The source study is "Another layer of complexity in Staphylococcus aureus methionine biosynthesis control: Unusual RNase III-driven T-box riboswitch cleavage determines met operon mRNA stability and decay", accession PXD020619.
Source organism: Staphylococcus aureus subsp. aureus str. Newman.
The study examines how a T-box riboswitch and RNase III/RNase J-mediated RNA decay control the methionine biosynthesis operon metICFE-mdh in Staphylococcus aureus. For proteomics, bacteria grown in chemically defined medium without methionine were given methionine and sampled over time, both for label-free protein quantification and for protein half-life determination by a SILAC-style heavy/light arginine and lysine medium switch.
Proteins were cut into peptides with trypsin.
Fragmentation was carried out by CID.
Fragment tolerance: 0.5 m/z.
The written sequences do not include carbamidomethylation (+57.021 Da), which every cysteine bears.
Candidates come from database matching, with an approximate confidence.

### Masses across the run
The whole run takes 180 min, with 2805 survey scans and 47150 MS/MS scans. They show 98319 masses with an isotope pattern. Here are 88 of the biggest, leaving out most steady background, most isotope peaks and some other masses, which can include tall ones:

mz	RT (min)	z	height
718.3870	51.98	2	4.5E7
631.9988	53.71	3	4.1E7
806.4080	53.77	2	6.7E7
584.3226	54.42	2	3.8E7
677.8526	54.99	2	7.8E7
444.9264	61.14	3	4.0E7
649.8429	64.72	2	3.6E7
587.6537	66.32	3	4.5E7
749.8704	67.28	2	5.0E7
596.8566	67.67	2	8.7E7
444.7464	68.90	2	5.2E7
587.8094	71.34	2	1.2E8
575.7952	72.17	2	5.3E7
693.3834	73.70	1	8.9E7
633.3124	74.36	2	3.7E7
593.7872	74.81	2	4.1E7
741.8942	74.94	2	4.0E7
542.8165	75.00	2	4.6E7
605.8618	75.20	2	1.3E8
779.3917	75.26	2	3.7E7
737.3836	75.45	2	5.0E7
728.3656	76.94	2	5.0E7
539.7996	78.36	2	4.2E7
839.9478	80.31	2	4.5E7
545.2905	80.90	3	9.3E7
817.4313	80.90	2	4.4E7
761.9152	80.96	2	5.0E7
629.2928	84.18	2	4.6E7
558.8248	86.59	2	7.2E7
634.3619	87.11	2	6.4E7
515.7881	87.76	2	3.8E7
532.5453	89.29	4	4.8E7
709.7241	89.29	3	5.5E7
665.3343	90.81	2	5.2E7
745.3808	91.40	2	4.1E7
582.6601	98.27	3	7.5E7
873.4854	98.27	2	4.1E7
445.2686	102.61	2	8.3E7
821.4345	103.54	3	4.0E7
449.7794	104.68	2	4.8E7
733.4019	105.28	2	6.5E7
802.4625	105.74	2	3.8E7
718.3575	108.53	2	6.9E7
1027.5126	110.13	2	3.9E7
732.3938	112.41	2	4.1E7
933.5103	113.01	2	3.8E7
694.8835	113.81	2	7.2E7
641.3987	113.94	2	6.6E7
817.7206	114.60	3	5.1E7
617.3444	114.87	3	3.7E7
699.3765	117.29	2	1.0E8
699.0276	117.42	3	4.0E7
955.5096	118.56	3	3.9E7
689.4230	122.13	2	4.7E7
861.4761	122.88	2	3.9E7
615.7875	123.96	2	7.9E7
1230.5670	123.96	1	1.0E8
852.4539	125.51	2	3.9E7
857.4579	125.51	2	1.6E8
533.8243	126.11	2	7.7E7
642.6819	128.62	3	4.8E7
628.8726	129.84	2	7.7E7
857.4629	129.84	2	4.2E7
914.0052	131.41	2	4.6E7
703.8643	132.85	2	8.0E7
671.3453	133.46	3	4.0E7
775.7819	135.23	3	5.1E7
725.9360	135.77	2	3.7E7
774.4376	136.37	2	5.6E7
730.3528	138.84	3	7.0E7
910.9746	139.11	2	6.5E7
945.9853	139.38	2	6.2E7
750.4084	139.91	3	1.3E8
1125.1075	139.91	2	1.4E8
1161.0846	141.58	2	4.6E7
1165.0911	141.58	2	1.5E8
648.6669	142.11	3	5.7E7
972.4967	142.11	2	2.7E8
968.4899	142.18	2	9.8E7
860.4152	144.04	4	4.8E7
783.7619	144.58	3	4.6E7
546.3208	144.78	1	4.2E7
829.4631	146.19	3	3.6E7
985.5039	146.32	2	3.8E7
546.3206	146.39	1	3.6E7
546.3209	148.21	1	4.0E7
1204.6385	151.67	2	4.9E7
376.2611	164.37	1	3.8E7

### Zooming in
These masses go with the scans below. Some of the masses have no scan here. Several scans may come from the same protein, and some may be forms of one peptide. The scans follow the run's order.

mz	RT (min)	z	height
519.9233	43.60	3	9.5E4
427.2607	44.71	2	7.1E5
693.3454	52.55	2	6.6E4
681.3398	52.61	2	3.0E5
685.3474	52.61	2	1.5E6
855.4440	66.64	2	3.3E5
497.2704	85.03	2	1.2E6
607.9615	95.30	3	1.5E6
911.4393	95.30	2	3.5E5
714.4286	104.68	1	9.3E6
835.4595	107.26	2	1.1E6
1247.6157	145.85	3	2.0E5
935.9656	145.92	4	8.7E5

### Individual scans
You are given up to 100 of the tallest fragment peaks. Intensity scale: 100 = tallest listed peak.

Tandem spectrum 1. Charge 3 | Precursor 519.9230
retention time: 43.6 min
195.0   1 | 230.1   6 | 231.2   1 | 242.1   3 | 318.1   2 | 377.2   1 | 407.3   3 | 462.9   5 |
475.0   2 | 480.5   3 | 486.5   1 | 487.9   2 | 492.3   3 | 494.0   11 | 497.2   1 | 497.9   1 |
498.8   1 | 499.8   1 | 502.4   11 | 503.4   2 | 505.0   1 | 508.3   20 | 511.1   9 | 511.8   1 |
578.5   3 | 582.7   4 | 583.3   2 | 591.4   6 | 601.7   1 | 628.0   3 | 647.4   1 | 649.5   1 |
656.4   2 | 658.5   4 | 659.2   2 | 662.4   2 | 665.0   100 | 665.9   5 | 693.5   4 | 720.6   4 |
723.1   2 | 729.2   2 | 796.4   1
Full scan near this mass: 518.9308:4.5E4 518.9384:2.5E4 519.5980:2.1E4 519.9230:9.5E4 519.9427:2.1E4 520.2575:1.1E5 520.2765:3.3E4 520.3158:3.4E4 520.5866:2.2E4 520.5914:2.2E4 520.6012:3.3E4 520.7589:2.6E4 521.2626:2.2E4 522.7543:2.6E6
Fragment annotation:
462.9 y7^2+
591.4 y9^2+ +QE
665.0 y10^2+ +F
230.1 b2 +TQ
508.3 y4-17 or b8-18^2+
Candidate: TQFQEYVHQQNK[Label:13C(6)15N(2)] - very strong, 99%
From: Ribonuclease 3 (rnc, A6QGD3)

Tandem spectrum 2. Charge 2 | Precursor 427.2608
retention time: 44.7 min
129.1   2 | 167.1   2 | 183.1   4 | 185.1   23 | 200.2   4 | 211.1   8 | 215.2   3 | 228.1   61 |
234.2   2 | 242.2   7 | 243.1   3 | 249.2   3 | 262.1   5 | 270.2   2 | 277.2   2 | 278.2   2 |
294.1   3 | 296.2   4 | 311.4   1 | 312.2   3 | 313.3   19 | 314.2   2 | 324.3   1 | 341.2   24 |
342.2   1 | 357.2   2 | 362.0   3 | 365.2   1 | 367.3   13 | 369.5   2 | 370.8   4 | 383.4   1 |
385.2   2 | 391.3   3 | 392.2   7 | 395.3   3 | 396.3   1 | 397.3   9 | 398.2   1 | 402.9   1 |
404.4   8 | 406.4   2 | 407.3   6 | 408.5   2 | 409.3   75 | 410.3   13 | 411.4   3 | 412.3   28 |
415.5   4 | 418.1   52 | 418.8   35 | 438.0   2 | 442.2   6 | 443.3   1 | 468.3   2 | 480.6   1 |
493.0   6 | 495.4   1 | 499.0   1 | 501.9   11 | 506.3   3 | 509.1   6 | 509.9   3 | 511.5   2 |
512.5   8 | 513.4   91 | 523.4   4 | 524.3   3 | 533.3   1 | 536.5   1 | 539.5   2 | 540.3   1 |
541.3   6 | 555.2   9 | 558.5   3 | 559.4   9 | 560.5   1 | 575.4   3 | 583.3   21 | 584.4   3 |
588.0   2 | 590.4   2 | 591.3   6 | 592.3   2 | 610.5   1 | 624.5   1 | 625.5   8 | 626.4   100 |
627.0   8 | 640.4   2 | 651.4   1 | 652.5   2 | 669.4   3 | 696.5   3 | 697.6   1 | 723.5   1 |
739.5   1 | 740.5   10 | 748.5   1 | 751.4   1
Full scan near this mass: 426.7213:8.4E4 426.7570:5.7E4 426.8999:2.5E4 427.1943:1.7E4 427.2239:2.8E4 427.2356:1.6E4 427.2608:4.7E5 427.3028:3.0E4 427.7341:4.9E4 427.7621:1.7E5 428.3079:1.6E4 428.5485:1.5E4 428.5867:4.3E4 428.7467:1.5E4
Fragment annotation:
185.1 y1 +R[Label:13C(6)15N(4)]
412.3 y3 +VQ
513.4 y4 +T
626.4 y5 +I
740.5 y6 +N
228.1 b2 +LN
341.2 b3 +I
442.2 b4 +T
541.3 b5 +V
669.4 b6 +Q
167.1 y1-18
296.2 y2-17
395.3 y3-17
211.1 b2-17
523.4 b5-18
652.5 b6-17
200.2 a2
313.3 a3 or y2
418.1 prec-18^2+
443.3 b4 isotope
Candidate: LNITVQR[Label:13C(6)15N(4)] - very strong, 99%
From: Pyridoxal 5'-phosphate synthase subunit PdxT (pdxT, A6QEH2)

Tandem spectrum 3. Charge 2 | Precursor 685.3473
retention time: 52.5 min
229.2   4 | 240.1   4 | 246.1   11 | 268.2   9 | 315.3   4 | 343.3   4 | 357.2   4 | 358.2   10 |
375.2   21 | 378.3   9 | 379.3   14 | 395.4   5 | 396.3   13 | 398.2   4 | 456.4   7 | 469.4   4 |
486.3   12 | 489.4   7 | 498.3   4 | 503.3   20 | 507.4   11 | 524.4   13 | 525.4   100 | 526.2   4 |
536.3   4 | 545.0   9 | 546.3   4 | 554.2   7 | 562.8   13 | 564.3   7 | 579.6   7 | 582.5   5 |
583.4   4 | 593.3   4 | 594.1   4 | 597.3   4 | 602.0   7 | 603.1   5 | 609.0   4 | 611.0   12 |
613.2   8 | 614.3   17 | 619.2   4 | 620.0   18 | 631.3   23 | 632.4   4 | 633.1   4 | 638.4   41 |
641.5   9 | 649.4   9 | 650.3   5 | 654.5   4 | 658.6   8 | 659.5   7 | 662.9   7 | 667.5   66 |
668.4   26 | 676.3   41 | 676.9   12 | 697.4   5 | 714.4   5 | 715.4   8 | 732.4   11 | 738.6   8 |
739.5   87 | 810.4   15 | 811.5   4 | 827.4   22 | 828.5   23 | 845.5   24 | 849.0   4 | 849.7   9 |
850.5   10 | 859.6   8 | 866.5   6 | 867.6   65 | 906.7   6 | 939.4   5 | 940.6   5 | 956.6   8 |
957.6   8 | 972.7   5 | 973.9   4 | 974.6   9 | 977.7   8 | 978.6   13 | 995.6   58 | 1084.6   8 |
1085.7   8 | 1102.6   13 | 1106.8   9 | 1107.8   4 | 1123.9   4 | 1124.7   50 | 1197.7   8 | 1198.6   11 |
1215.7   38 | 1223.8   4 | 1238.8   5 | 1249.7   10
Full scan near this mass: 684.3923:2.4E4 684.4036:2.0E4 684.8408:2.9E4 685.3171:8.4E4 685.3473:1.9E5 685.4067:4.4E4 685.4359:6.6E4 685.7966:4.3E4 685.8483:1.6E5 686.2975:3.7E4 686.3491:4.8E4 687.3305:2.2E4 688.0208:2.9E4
Fragment annotation:
268.2 y2 +IK[Label:13C(6)15N(2)]
396.3 y3 +Q
525.4 y4 +E
638.4 y5 +I
739.5 y6 +T
867.6 y7 +Q
995.6 y8 +Q
1124.7 y9 +E
562.8 y9^2+
1238.8 y10 +N
620.0 y10^2+
246.1 b2 +MN
375.2 b3 +E
503.3 b4 +Q
631.3 b5 +Q
732.4 b6 +T
845.5 b7 +I
974.6 b8 +E
1102.6 b9 +Q
1215.7 b10 +I
378.3 y3-18
379.3 y3-17
507.4 y4-18
850.5 y7-17
977.7 y8-18
978.6 y8-17
229.2 b2-17
357.2 b3-18
358.2 b3-17
486.3 b4-17
613.2 b5-18
614.3 b5-17
714.4 b6-18
715.4 b6-17
827.4 b7-18
828.5 b7-17
957.6 b8-17
1084.6 b9-18
1198.6 b10-17
676.3 prec-18^2+
526.2 y4 isotope
632.4 b5 isotope
Candidate: MNEQQTIEQIK[Label:13C(6)15N(2)] - very strong, 99%
From: Uncharacterized protein (NWMN_1768, A0A0H3KDM7)

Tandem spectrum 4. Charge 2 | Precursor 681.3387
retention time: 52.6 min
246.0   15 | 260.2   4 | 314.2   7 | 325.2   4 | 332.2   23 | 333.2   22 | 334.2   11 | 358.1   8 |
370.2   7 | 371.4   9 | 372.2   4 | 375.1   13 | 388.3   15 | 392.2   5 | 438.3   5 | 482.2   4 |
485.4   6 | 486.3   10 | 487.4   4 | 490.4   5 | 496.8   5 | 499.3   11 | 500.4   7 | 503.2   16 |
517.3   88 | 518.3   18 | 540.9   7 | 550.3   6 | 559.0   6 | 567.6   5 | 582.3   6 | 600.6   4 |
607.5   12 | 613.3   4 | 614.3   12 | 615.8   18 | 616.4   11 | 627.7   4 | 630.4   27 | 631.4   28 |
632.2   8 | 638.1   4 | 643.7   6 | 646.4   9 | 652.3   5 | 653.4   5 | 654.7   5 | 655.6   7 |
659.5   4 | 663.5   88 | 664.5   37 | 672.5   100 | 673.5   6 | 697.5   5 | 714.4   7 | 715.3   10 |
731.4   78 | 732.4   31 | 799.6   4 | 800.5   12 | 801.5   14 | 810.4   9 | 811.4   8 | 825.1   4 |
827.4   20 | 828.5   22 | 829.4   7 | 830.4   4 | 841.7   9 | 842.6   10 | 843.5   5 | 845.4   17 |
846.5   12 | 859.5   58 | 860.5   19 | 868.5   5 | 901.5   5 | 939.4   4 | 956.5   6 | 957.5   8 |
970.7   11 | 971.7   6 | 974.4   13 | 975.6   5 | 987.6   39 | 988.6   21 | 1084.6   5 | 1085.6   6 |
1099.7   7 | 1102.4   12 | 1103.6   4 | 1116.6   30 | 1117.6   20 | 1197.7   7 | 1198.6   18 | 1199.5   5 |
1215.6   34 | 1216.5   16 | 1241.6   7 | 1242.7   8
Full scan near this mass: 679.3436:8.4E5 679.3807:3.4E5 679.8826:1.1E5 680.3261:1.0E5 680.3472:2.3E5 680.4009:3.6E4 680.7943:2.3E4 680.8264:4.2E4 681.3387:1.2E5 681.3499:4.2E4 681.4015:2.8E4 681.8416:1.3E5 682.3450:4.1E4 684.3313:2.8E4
Against scan 3, this peptide measures about 8.02 Da lighter. Recurring here: scan 3's b2, b3, b4, b5, b7, b8, b9 and b10. Moved by the same mass: scan 3's y2 to 260.2, y3 to 388.3, y4 to 517.3, y5 to 630.4, y6 to 731.4.
Fragment annotation:
260.2 y2 +IK
388.3 y3 +Q
517.3 y4 +E
630.4 y5 +I
731.4 y6 +T
859.5 y7 +Q
987.6 y8 +Q
1116.6 y9 +E
246.0 b2 +MN
375.1 b3 +E
503.2 b4 +Q
631.4 b5 +Q
845.4 b7 +TI
974.4 b8 +E
1102.4 b9 +Q
1215.6 b10 +I
499.3 y4-18
1099.7 y9-17
358.1 b3-17
486.3 b4-17
613.3 b5-18
614.3 b5-17
715.3 b6-17
827.4 b7-18
828.5 b7-17
956.5 b8-18
957.5 b8-17
1084.6 b9-18
1085.6 b9-17
1197.7 b10-18
1198.6 b10-17
672.5 prec-18^2+
487.4 b4-17 isotope
518.3 y4 isotope
632.2 b5 isotope
829.4 b7-17 isotope
846.5 b7 isotope
860.5 y7 isotope
975.6 b8 isotope
988.6 y8 isotope
1103.6 b9 isotope
1117.6 y9 isotope
1199.5 b10-17 isotope
1216.5 b10 isotope
Candidate: MNEQQTIEQIK - very strong, 99%
From: Uncharacterized protein (NWMN_1768, A0A0H3KDM7)

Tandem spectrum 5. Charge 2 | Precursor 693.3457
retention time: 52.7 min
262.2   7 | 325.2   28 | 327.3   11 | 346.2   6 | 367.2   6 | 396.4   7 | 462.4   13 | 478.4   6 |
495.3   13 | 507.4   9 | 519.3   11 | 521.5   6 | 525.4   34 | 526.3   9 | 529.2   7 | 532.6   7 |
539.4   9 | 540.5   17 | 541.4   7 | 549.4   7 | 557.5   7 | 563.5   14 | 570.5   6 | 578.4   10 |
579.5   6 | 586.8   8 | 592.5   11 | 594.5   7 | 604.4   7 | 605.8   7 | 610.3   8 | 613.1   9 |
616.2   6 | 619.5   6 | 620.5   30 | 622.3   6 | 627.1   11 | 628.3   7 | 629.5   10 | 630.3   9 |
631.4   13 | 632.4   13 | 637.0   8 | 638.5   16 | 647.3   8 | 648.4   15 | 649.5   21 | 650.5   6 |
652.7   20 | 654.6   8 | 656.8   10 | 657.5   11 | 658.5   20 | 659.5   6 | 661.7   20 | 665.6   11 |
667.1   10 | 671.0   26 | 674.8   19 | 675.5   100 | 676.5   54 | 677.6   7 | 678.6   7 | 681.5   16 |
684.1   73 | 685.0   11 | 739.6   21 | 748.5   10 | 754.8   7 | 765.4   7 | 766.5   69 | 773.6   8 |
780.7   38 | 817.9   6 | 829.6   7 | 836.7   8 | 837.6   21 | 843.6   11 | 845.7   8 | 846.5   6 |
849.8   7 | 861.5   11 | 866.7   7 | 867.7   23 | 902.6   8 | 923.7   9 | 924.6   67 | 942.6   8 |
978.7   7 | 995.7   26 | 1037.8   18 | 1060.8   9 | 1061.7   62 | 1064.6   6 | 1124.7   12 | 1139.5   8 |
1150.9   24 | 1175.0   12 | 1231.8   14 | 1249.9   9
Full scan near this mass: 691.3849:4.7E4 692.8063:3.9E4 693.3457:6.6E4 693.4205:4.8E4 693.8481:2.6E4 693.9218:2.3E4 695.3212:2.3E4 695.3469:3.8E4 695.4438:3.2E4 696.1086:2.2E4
Compared with scan 3, the neutral mass is about 16.00 Da heavier. Shared peaks include scan 3's y3, y4, y5, y6, y7, y8 and y9. Shifted by that mass: scan 3's b2 to 262.2, b4 to 519.3, b5 to 647.3, b6 to 748.5, b7 to 861.5.
Fragment annotation:
396.4 y3 +QIK[Label:13C(6)15N(2)]
525.4 y4 +E
638.5 y5 +I
739.6 y6 +T
867.7 y7 +Q
995.7 y8 +Q
1124.7 y9 +E
262.2 b2 +M[Oxidation]N
519.3 b4 +EQ
647.3 b5 +Q
748.5 b6 +T
861.5 b7 +I
1231.8 b10 +EQI
507.4 y4-18
978.7 y8-17
684.1 prec-18^2+
526.3 y4 isotope
Candidate: M[Oxidation]NEQQTIEQIK[Label:13C(6)15N(2)] - very strong, 99%
From: Uncharacterized protein (NWMN_1768, A0A0H3KDM7)

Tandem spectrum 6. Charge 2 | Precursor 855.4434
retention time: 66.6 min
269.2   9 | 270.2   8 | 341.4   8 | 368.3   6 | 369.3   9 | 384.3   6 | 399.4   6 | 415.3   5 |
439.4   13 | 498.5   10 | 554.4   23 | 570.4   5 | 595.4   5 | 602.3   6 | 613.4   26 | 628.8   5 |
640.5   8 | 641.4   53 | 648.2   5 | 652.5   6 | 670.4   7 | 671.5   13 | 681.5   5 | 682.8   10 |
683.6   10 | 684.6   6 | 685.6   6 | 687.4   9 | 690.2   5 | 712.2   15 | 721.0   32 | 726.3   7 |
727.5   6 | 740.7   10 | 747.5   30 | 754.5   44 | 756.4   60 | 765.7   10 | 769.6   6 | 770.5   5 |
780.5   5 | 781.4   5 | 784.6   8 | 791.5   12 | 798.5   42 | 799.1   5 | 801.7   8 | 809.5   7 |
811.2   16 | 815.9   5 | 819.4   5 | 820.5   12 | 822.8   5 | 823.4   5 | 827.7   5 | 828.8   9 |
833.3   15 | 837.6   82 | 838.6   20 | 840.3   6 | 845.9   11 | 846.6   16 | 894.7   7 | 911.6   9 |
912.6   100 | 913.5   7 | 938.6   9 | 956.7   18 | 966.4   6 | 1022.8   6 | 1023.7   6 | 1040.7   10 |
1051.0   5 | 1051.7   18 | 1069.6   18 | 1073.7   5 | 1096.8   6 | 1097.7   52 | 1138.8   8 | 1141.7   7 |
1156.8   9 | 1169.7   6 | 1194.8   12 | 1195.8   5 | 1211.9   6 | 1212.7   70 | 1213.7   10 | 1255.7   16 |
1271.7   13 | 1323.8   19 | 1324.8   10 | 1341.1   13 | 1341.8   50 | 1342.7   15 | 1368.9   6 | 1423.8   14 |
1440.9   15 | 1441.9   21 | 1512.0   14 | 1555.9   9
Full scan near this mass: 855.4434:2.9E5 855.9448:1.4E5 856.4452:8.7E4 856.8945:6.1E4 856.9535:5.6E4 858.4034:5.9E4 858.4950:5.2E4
Fragment annotation:
269.2 y2 +NK[Label:13C(6)15N(2)]
368.3 y3 +V
439.4 y4 +A
554.4 y5 +D
641.4 y6 +S
754.5 y7 +L
912.6 y9 +GT
1040.7 y10 +Q
1097.7 y11 +G
1212.7 y12 +D
1341.8 y13 +E
671.5 y13^2+
1440.9 y14 +V
721.0 y14^2+
756.4 y15^2+ +A
369.3 b4
498.5 b5 +E
613.4 b6 +D
670.4 b7 +G
798.5 b8 +Q
956.7 b10 +GT
1069.6 b11 +L
1156.8 b12 +S
1271.7 b13 +D
1441.9 b15 +AV
1555.9 b16 +N
894.7 y9-18
1022.8 y10-18
1194.8 y12-18
1323.8 y13-18
747.5 y15-18^2+
595.4 b6-18
652.5 b7-18
780.5 b8-18
837.6 b9-18
938.6 b10-18
1051.7 b11-18
1138.8 b12-18
341.4 a4
1423.8 b15-18 or y14-17
846.6 prec-18^2+
838.6 b9-18 isotope
913.5 y9 isotope
1195.8 y12-18 isotope
1213.7 y12 isotope
1324.8 y13-18 isotope
Candidate: VVAVEDGQGTLSDAVNK[Label:13C(6)15N(2)] - very strong, 99%
From: Tryptophan synthase beta chain (trpB, A6QGS4)

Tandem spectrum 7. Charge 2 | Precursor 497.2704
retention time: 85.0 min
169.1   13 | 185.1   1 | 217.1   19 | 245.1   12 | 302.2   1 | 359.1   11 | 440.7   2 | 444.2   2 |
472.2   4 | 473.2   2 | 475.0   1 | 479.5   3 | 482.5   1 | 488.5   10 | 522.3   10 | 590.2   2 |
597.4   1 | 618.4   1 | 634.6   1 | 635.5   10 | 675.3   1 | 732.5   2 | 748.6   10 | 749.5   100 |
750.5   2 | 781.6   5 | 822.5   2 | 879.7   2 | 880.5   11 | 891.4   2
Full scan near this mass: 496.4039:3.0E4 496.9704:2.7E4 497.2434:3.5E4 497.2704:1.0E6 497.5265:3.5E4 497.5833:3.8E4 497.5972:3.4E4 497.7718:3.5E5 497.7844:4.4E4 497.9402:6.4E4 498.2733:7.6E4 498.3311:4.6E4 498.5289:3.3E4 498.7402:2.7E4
Fragment annotation:
302.2 y2 +FK[Label:13C(6)15N(2)]
522.3 y4 +YG
749.5 y6 +NL
880.5 y7 +M
440.7 y7^2+
245.1 b2 +LM
472.2 b4 +NL
732.5 y6-17
217.1 a2
444.2 a4
359.1 b3 or y3
635.5 y5 or b5
488.5 prec-18^2+
750.5 y6 isotope
Candidate: LMNLYGFK[Label:13C(6)15N(2)] - very strong, 99%
From: Pyridoxal 5'-phosphate synthase subunit PdxT (pdxT, A6QEH2)

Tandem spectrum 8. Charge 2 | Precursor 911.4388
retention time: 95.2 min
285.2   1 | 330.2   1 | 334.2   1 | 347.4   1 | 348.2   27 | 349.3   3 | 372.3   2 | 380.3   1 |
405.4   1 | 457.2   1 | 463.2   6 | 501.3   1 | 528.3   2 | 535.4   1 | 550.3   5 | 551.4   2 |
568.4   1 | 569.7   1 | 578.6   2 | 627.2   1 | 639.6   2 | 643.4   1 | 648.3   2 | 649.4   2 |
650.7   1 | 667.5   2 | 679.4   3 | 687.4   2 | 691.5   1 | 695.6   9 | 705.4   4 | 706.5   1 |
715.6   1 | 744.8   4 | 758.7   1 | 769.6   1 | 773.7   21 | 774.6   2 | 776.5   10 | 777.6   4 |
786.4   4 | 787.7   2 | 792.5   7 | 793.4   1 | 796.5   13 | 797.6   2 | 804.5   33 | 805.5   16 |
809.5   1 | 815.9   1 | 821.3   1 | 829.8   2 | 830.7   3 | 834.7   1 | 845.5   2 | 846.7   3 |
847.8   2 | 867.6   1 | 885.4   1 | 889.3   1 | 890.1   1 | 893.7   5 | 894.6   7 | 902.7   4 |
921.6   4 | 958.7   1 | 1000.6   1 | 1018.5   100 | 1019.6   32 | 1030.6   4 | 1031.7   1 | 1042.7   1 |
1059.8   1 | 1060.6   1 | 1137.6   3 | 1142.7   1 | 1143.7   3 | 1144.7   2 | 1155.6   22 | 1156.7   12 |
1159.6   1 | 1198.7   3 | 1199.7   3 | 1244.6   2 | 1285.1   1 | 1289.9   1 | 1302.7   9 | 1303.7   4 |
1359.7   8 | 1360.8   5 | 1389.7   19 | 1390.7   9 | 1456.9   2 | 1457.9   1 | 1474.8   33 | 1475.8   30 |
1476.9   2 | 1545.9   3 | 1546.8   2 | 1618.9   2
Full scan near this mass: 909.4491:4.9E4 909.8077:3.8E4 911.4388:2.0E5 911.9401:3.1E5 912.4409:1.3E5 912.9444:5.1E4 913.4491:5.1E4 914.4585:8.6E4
Fragment annotation:
348.2 y2 +YR[Label:13C(6)15N(4)]
463.2 y3 +D
679.4 y5 +TD
792.5 y6 +L
921.6 y7 +E
1018.5 y8 +P
1155.6 y9 +H
578.6 y9^2+
1302.7 y10 +F
1389.7 y11 +S
695.6 y11^2+
744.8 y12^2+ +V
1545.9 y13 +G
773.7 y13^2+
804.5 b7
1030.6 b9 +PE
1143.7 b10 +L
1359.7 b12 +TD
1474.8 b13 +D
1137.6 y9-18
649.4 b6-18
786.4 b7-18
1456.9 b13-18
776.5 a7
902.7 prec-18^2+
793.4 y6 isotope
805.5 b7 isotope
1019.6 y8 isotope
1031.7 b9 isotope
1144.7 b10 isotope
1156.7 y9 isotope
1303.7 y10 isotope
1360.8 b12 isotope
1390.7 y11 isotope
1457.9 b13-18 isotope
1475.8 b13 isotope
1546.8 y13 isotope
Candidate: YLGVSFHPELTDDYR[Label:13C(6)15N(4)] - very strong, 99%
From: Pyridoxal 5'-phosphate synthase subunit PdxT (pdxT, A6QEH2)

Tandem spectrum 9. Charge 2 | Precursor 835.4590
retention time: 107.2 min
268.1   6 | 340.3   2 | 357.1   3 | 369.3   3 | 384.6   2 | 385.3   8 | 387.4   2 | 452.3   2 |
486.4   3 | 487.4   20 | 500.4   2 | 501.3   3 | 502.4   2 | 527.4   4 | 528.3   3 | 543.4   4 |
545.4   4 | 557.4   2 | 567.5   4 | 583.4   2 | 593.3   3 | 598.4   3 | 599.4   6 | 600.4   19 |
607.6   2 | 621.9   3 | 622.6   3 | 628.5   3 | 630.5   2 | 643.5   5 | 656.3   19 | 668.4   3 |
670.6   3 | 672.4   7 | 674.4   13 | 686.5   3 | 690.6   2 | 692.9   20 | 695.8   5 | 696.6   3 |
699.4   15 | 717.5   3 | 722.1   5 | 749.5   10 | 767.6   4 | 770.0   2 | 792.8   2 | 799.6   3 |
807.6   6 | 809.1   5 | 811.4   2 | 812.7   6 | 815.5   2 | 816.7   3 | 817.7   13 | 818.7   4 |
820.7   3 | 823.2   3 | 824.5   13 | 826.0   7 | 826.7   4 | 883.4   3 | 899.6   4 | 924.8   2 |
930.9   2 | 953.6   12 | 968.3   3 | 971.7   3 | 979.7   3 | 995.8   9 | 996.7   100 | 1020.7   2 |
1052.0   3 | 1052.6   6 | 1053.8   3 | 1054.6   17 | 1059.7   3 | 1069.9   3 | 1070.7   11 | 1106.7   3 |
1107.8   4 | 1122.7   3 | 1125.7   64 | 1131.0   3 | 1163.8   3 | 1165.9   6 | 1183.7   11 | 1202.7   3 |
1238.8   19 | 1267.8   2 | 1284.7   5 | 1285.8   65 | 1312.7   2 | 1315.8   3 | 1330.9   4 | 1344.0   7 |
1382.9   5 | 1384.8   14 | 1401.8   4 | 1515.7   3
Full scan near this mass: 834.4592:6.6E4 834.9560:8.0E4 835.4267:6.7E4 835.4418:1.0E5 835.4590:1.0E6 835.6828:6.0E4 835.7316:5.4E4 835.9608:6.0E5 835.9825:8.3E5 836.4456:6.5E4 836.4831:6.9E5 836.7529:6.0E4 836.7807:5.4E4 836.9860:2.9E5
Fragment annotation:
340.3 y3 +ANK[Label:13C(6)15N(2)]
487.4 y4 +F
600.4 y5 +I
699.4 y6 +V
899.6 y8 +SL
996.7 y9 +P
1125.7 y10 +E
1285.8 y11 +C
1384.8 y12 +V
692.9 y12^2+
749.5 y13^2+ +I
385.3 b4
545.4 b5 +C
674.4 b6 +E
971.7 b9 +PSL
1070.7 b10 +V
1183.7 b11 +I
1330.9 b12 +F
1401.8 b13 +A
583.4 y5-17
979.7 y9-17
1267.8 y11-18
268.1 b3-18
527.4 b5-18
656.3 b6-18
953.6 b9-18
1052.6 b10-18
1312.7 b12-18
1053.8 b10-18 isotope
Candidate: ATIVCEPSLVIFANK[Label:13C(6)15N(2)] - very strong, 99%
From: Ribonuclease 3 (rnc, A6QGD3)

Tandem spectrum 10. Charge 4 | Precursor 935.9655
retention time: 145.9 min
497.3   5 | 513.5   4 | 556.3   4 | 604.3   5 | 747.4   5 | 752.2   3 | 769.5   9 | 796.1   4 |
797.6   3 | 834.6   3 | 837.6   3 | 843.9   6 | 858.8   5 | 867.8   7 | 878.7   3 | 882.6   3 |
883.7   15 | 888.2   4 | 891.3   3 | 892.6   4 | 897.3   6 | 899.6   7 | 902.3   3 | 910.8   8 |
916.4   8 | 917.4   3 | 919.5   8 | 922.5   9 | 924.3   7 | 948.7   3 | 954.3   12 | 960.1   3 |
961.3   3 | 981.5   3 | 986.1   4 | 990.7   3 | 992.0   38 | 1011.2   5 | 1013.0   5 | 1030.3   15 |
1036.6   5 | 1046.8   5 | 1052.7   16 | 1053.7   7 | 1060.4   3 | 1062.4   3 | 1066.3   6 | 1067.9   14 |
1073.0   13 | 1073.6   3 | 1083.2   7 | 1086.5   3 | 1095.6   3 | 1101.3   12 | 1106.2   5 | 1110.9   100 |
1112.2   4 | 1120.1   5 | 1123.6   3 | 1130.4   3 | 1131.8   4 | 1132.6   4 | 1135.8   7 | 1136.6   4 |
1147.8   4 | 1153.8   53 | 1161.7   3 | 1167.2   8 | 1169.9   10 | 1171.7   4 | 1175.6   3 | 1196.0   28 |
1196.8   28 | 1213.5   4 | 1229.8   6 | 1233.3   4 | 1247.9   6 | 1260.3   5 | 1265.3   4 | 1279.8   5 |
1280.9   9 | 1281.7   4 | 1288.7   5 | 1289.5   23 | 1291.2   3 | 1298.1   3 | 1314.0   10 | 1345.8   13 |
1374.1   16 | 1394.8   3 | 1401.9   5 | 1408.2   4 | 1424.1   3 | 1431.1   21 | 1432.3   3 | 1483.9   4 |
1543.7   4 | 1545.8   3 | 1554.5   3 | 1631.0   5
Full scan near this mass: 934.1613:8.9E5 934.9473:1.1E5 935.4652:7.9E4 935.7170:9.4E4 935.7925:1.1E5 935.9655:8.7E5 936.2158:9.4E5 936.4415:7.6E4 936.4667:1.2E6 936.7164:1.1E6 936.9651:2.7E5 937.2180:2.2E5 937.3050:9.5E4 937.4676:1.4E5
Fragment annotation:
769.5 y6
1052.7 y9 +GLL
1280.9 y21^2+
1196.0 b20^2+
1374.1 b23^2+ +WIG
992.0 b25^3+ +LL
1053.7 y9 isotope
Candidate: FIEDIDHVNPDEVR[Label:13C(6)15N(4)]VEDIDEWIGLLDQLEEK[Label:13C(6)15N(2)] - very weak, 25%
From: Uncharacterized protein (NWMN_1768, A0A0H3KDM7), if the peptide is right

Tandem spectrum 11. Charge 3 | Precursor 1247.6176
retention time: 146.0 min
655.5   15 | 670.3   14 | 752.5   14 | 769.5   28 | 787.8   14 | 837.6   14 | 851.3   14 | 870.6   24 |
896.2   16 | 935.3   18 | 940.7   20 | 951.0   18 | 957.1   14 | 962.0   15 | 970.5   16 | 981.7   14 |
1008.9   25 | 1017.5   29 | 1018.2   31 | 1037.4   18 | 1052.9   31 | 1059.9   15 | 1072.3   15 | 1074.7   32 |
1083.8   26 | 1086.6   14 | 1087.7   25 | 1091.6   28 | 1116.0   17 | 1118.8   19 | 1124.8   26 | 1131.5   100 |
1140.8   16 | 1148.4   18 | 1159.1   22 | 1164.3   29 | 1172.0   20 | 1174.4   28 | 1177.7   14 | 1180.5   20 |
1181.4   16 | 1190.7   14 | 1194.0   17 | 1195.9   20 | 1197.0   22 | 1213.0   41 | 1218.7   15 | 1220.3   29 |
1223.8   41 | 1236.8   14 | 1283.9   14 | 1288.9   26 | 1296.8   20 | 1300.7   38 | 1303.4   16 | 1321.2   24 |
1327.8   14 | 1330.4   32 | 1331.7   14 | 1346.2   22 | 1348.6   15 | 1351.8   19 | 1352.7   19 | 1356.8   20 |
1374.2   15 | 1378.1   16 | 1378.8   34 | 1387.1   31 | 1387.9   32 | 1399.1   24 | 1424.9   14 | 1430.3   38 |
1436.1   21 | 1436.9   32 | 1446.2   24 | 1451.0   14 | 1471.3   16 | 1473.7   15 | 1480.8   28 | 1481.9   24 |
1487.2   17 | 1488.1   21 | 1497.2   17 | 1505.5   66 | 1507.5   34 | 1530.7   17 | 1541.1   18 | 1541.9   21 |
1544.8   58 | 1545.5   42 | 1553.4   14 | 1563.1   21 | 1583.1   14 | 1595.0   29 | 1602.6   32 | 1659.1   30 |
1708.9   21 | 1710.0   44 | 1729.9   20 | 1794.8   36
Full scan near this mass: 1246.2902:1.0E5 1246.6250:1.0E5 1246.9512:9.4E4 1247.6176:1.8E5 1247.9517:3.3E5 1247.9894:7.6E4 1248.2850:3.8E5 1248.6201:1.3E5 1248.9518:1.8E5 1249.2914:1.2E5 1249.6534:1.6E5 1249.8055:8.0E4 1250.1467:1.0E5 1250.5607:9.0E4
Fragment annotation:
769.5 y6
1052.9 y9 +GLL
1351.8 y11 +WI
1480.8 y12 +E
1708.9 y14 +ID
1159.1 y19^2+
1223.8 y20^2+ +E
1387.1 y23^2+ +NPD
870.6 b7
1180.5 b10 +VNP
1288.9 b21^2+
1430.3 b24^2+ +IGL
1181.4 b10 isotope
1352.7 y11 isotope
1481.9 y12 isotope
Candidate: FIEDIDHVNPDEVR[Label:13C(6)15N(4)]VEDIDEWIGLLDQLEEK[Label:13C(6)15N(2)] - very weak, 35%
From: Uncharacterized protein (NWMN_1768, A0A0H3KDM7), if the peptide is right

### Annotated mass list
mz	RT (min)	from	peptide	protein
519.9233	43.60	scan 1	TQFQEYVHQQNK[Label:13C(6)15N(2)]	rnc
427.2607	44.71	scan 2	LNITVQR[Label:13C(6)15N(4)]	pdxT
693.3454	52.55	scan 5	M[Oxidation]NEQQTIEQIK[Label:13C(6)15N(2)]	Uncharacterized protein (A0A0H3KDM7)
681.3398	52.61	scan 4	MNEQQTIEQIK	Uncharacterized protein (A0A0H3KDM7)
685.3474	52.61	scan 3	MNEQQTIEQIK[Label:13C(6)15N(2)]	Uncharacterized protein (A0A0H3KDM7)
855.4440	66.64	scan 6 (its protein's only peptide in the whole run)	VVAVEDGQGTLSDAVNK[Label:13C(6)15N(2)]	trpB (rests on one peptide)
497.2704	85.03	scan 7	LMNLYGFK[Label:13C(6)15N(2)]	pdxT
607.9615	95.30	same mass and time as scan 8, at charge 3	YLGVSFHPELTDDYR[Label:13C(6)15N(4)]	pdxT
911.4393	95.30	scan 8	YLGVSFHPELTDDYR[Label:13C(6)15N(4)]	pdxT
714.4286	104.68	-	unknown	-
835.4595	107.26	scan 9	ATIVCEPSLVIFANK[Label:13C(6)15N(2)]	rnc
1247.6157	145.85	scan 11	FIEDIDHVNPDEVR[Label:13C(6)15N(4)]VEDIDEWIGLLDQLEEK[Label:13C(6)15N(2)] (only a guess)	Uncharacterized protein (A0A0H3KDM7), if the peptide is right
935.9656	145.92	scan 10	FIEDIDHVNPDEVR[Label:13C(6)15N(4)]VEDIDEWIGLLDQLEEK[Label:13C(6)15N(2)] (only a guess)	Uncharacterized protein (A0A0H3KDM7), if the peptide is right

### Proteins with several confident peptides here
- Scans 1 and 9: 2 peptides of Ribonuclease 3 (rnc, A6QGD3). These scans cover residues 91-105 and 175-186 of its 243 residues.
- Scans 2, 7 and 8: 3 peptides of Pyridoxal 5'-phosphate synthase subunit PdxT (pdxT, A6QEH2). These scans cover residues 54-61, 95-101 and 159-173 of its 186 residues.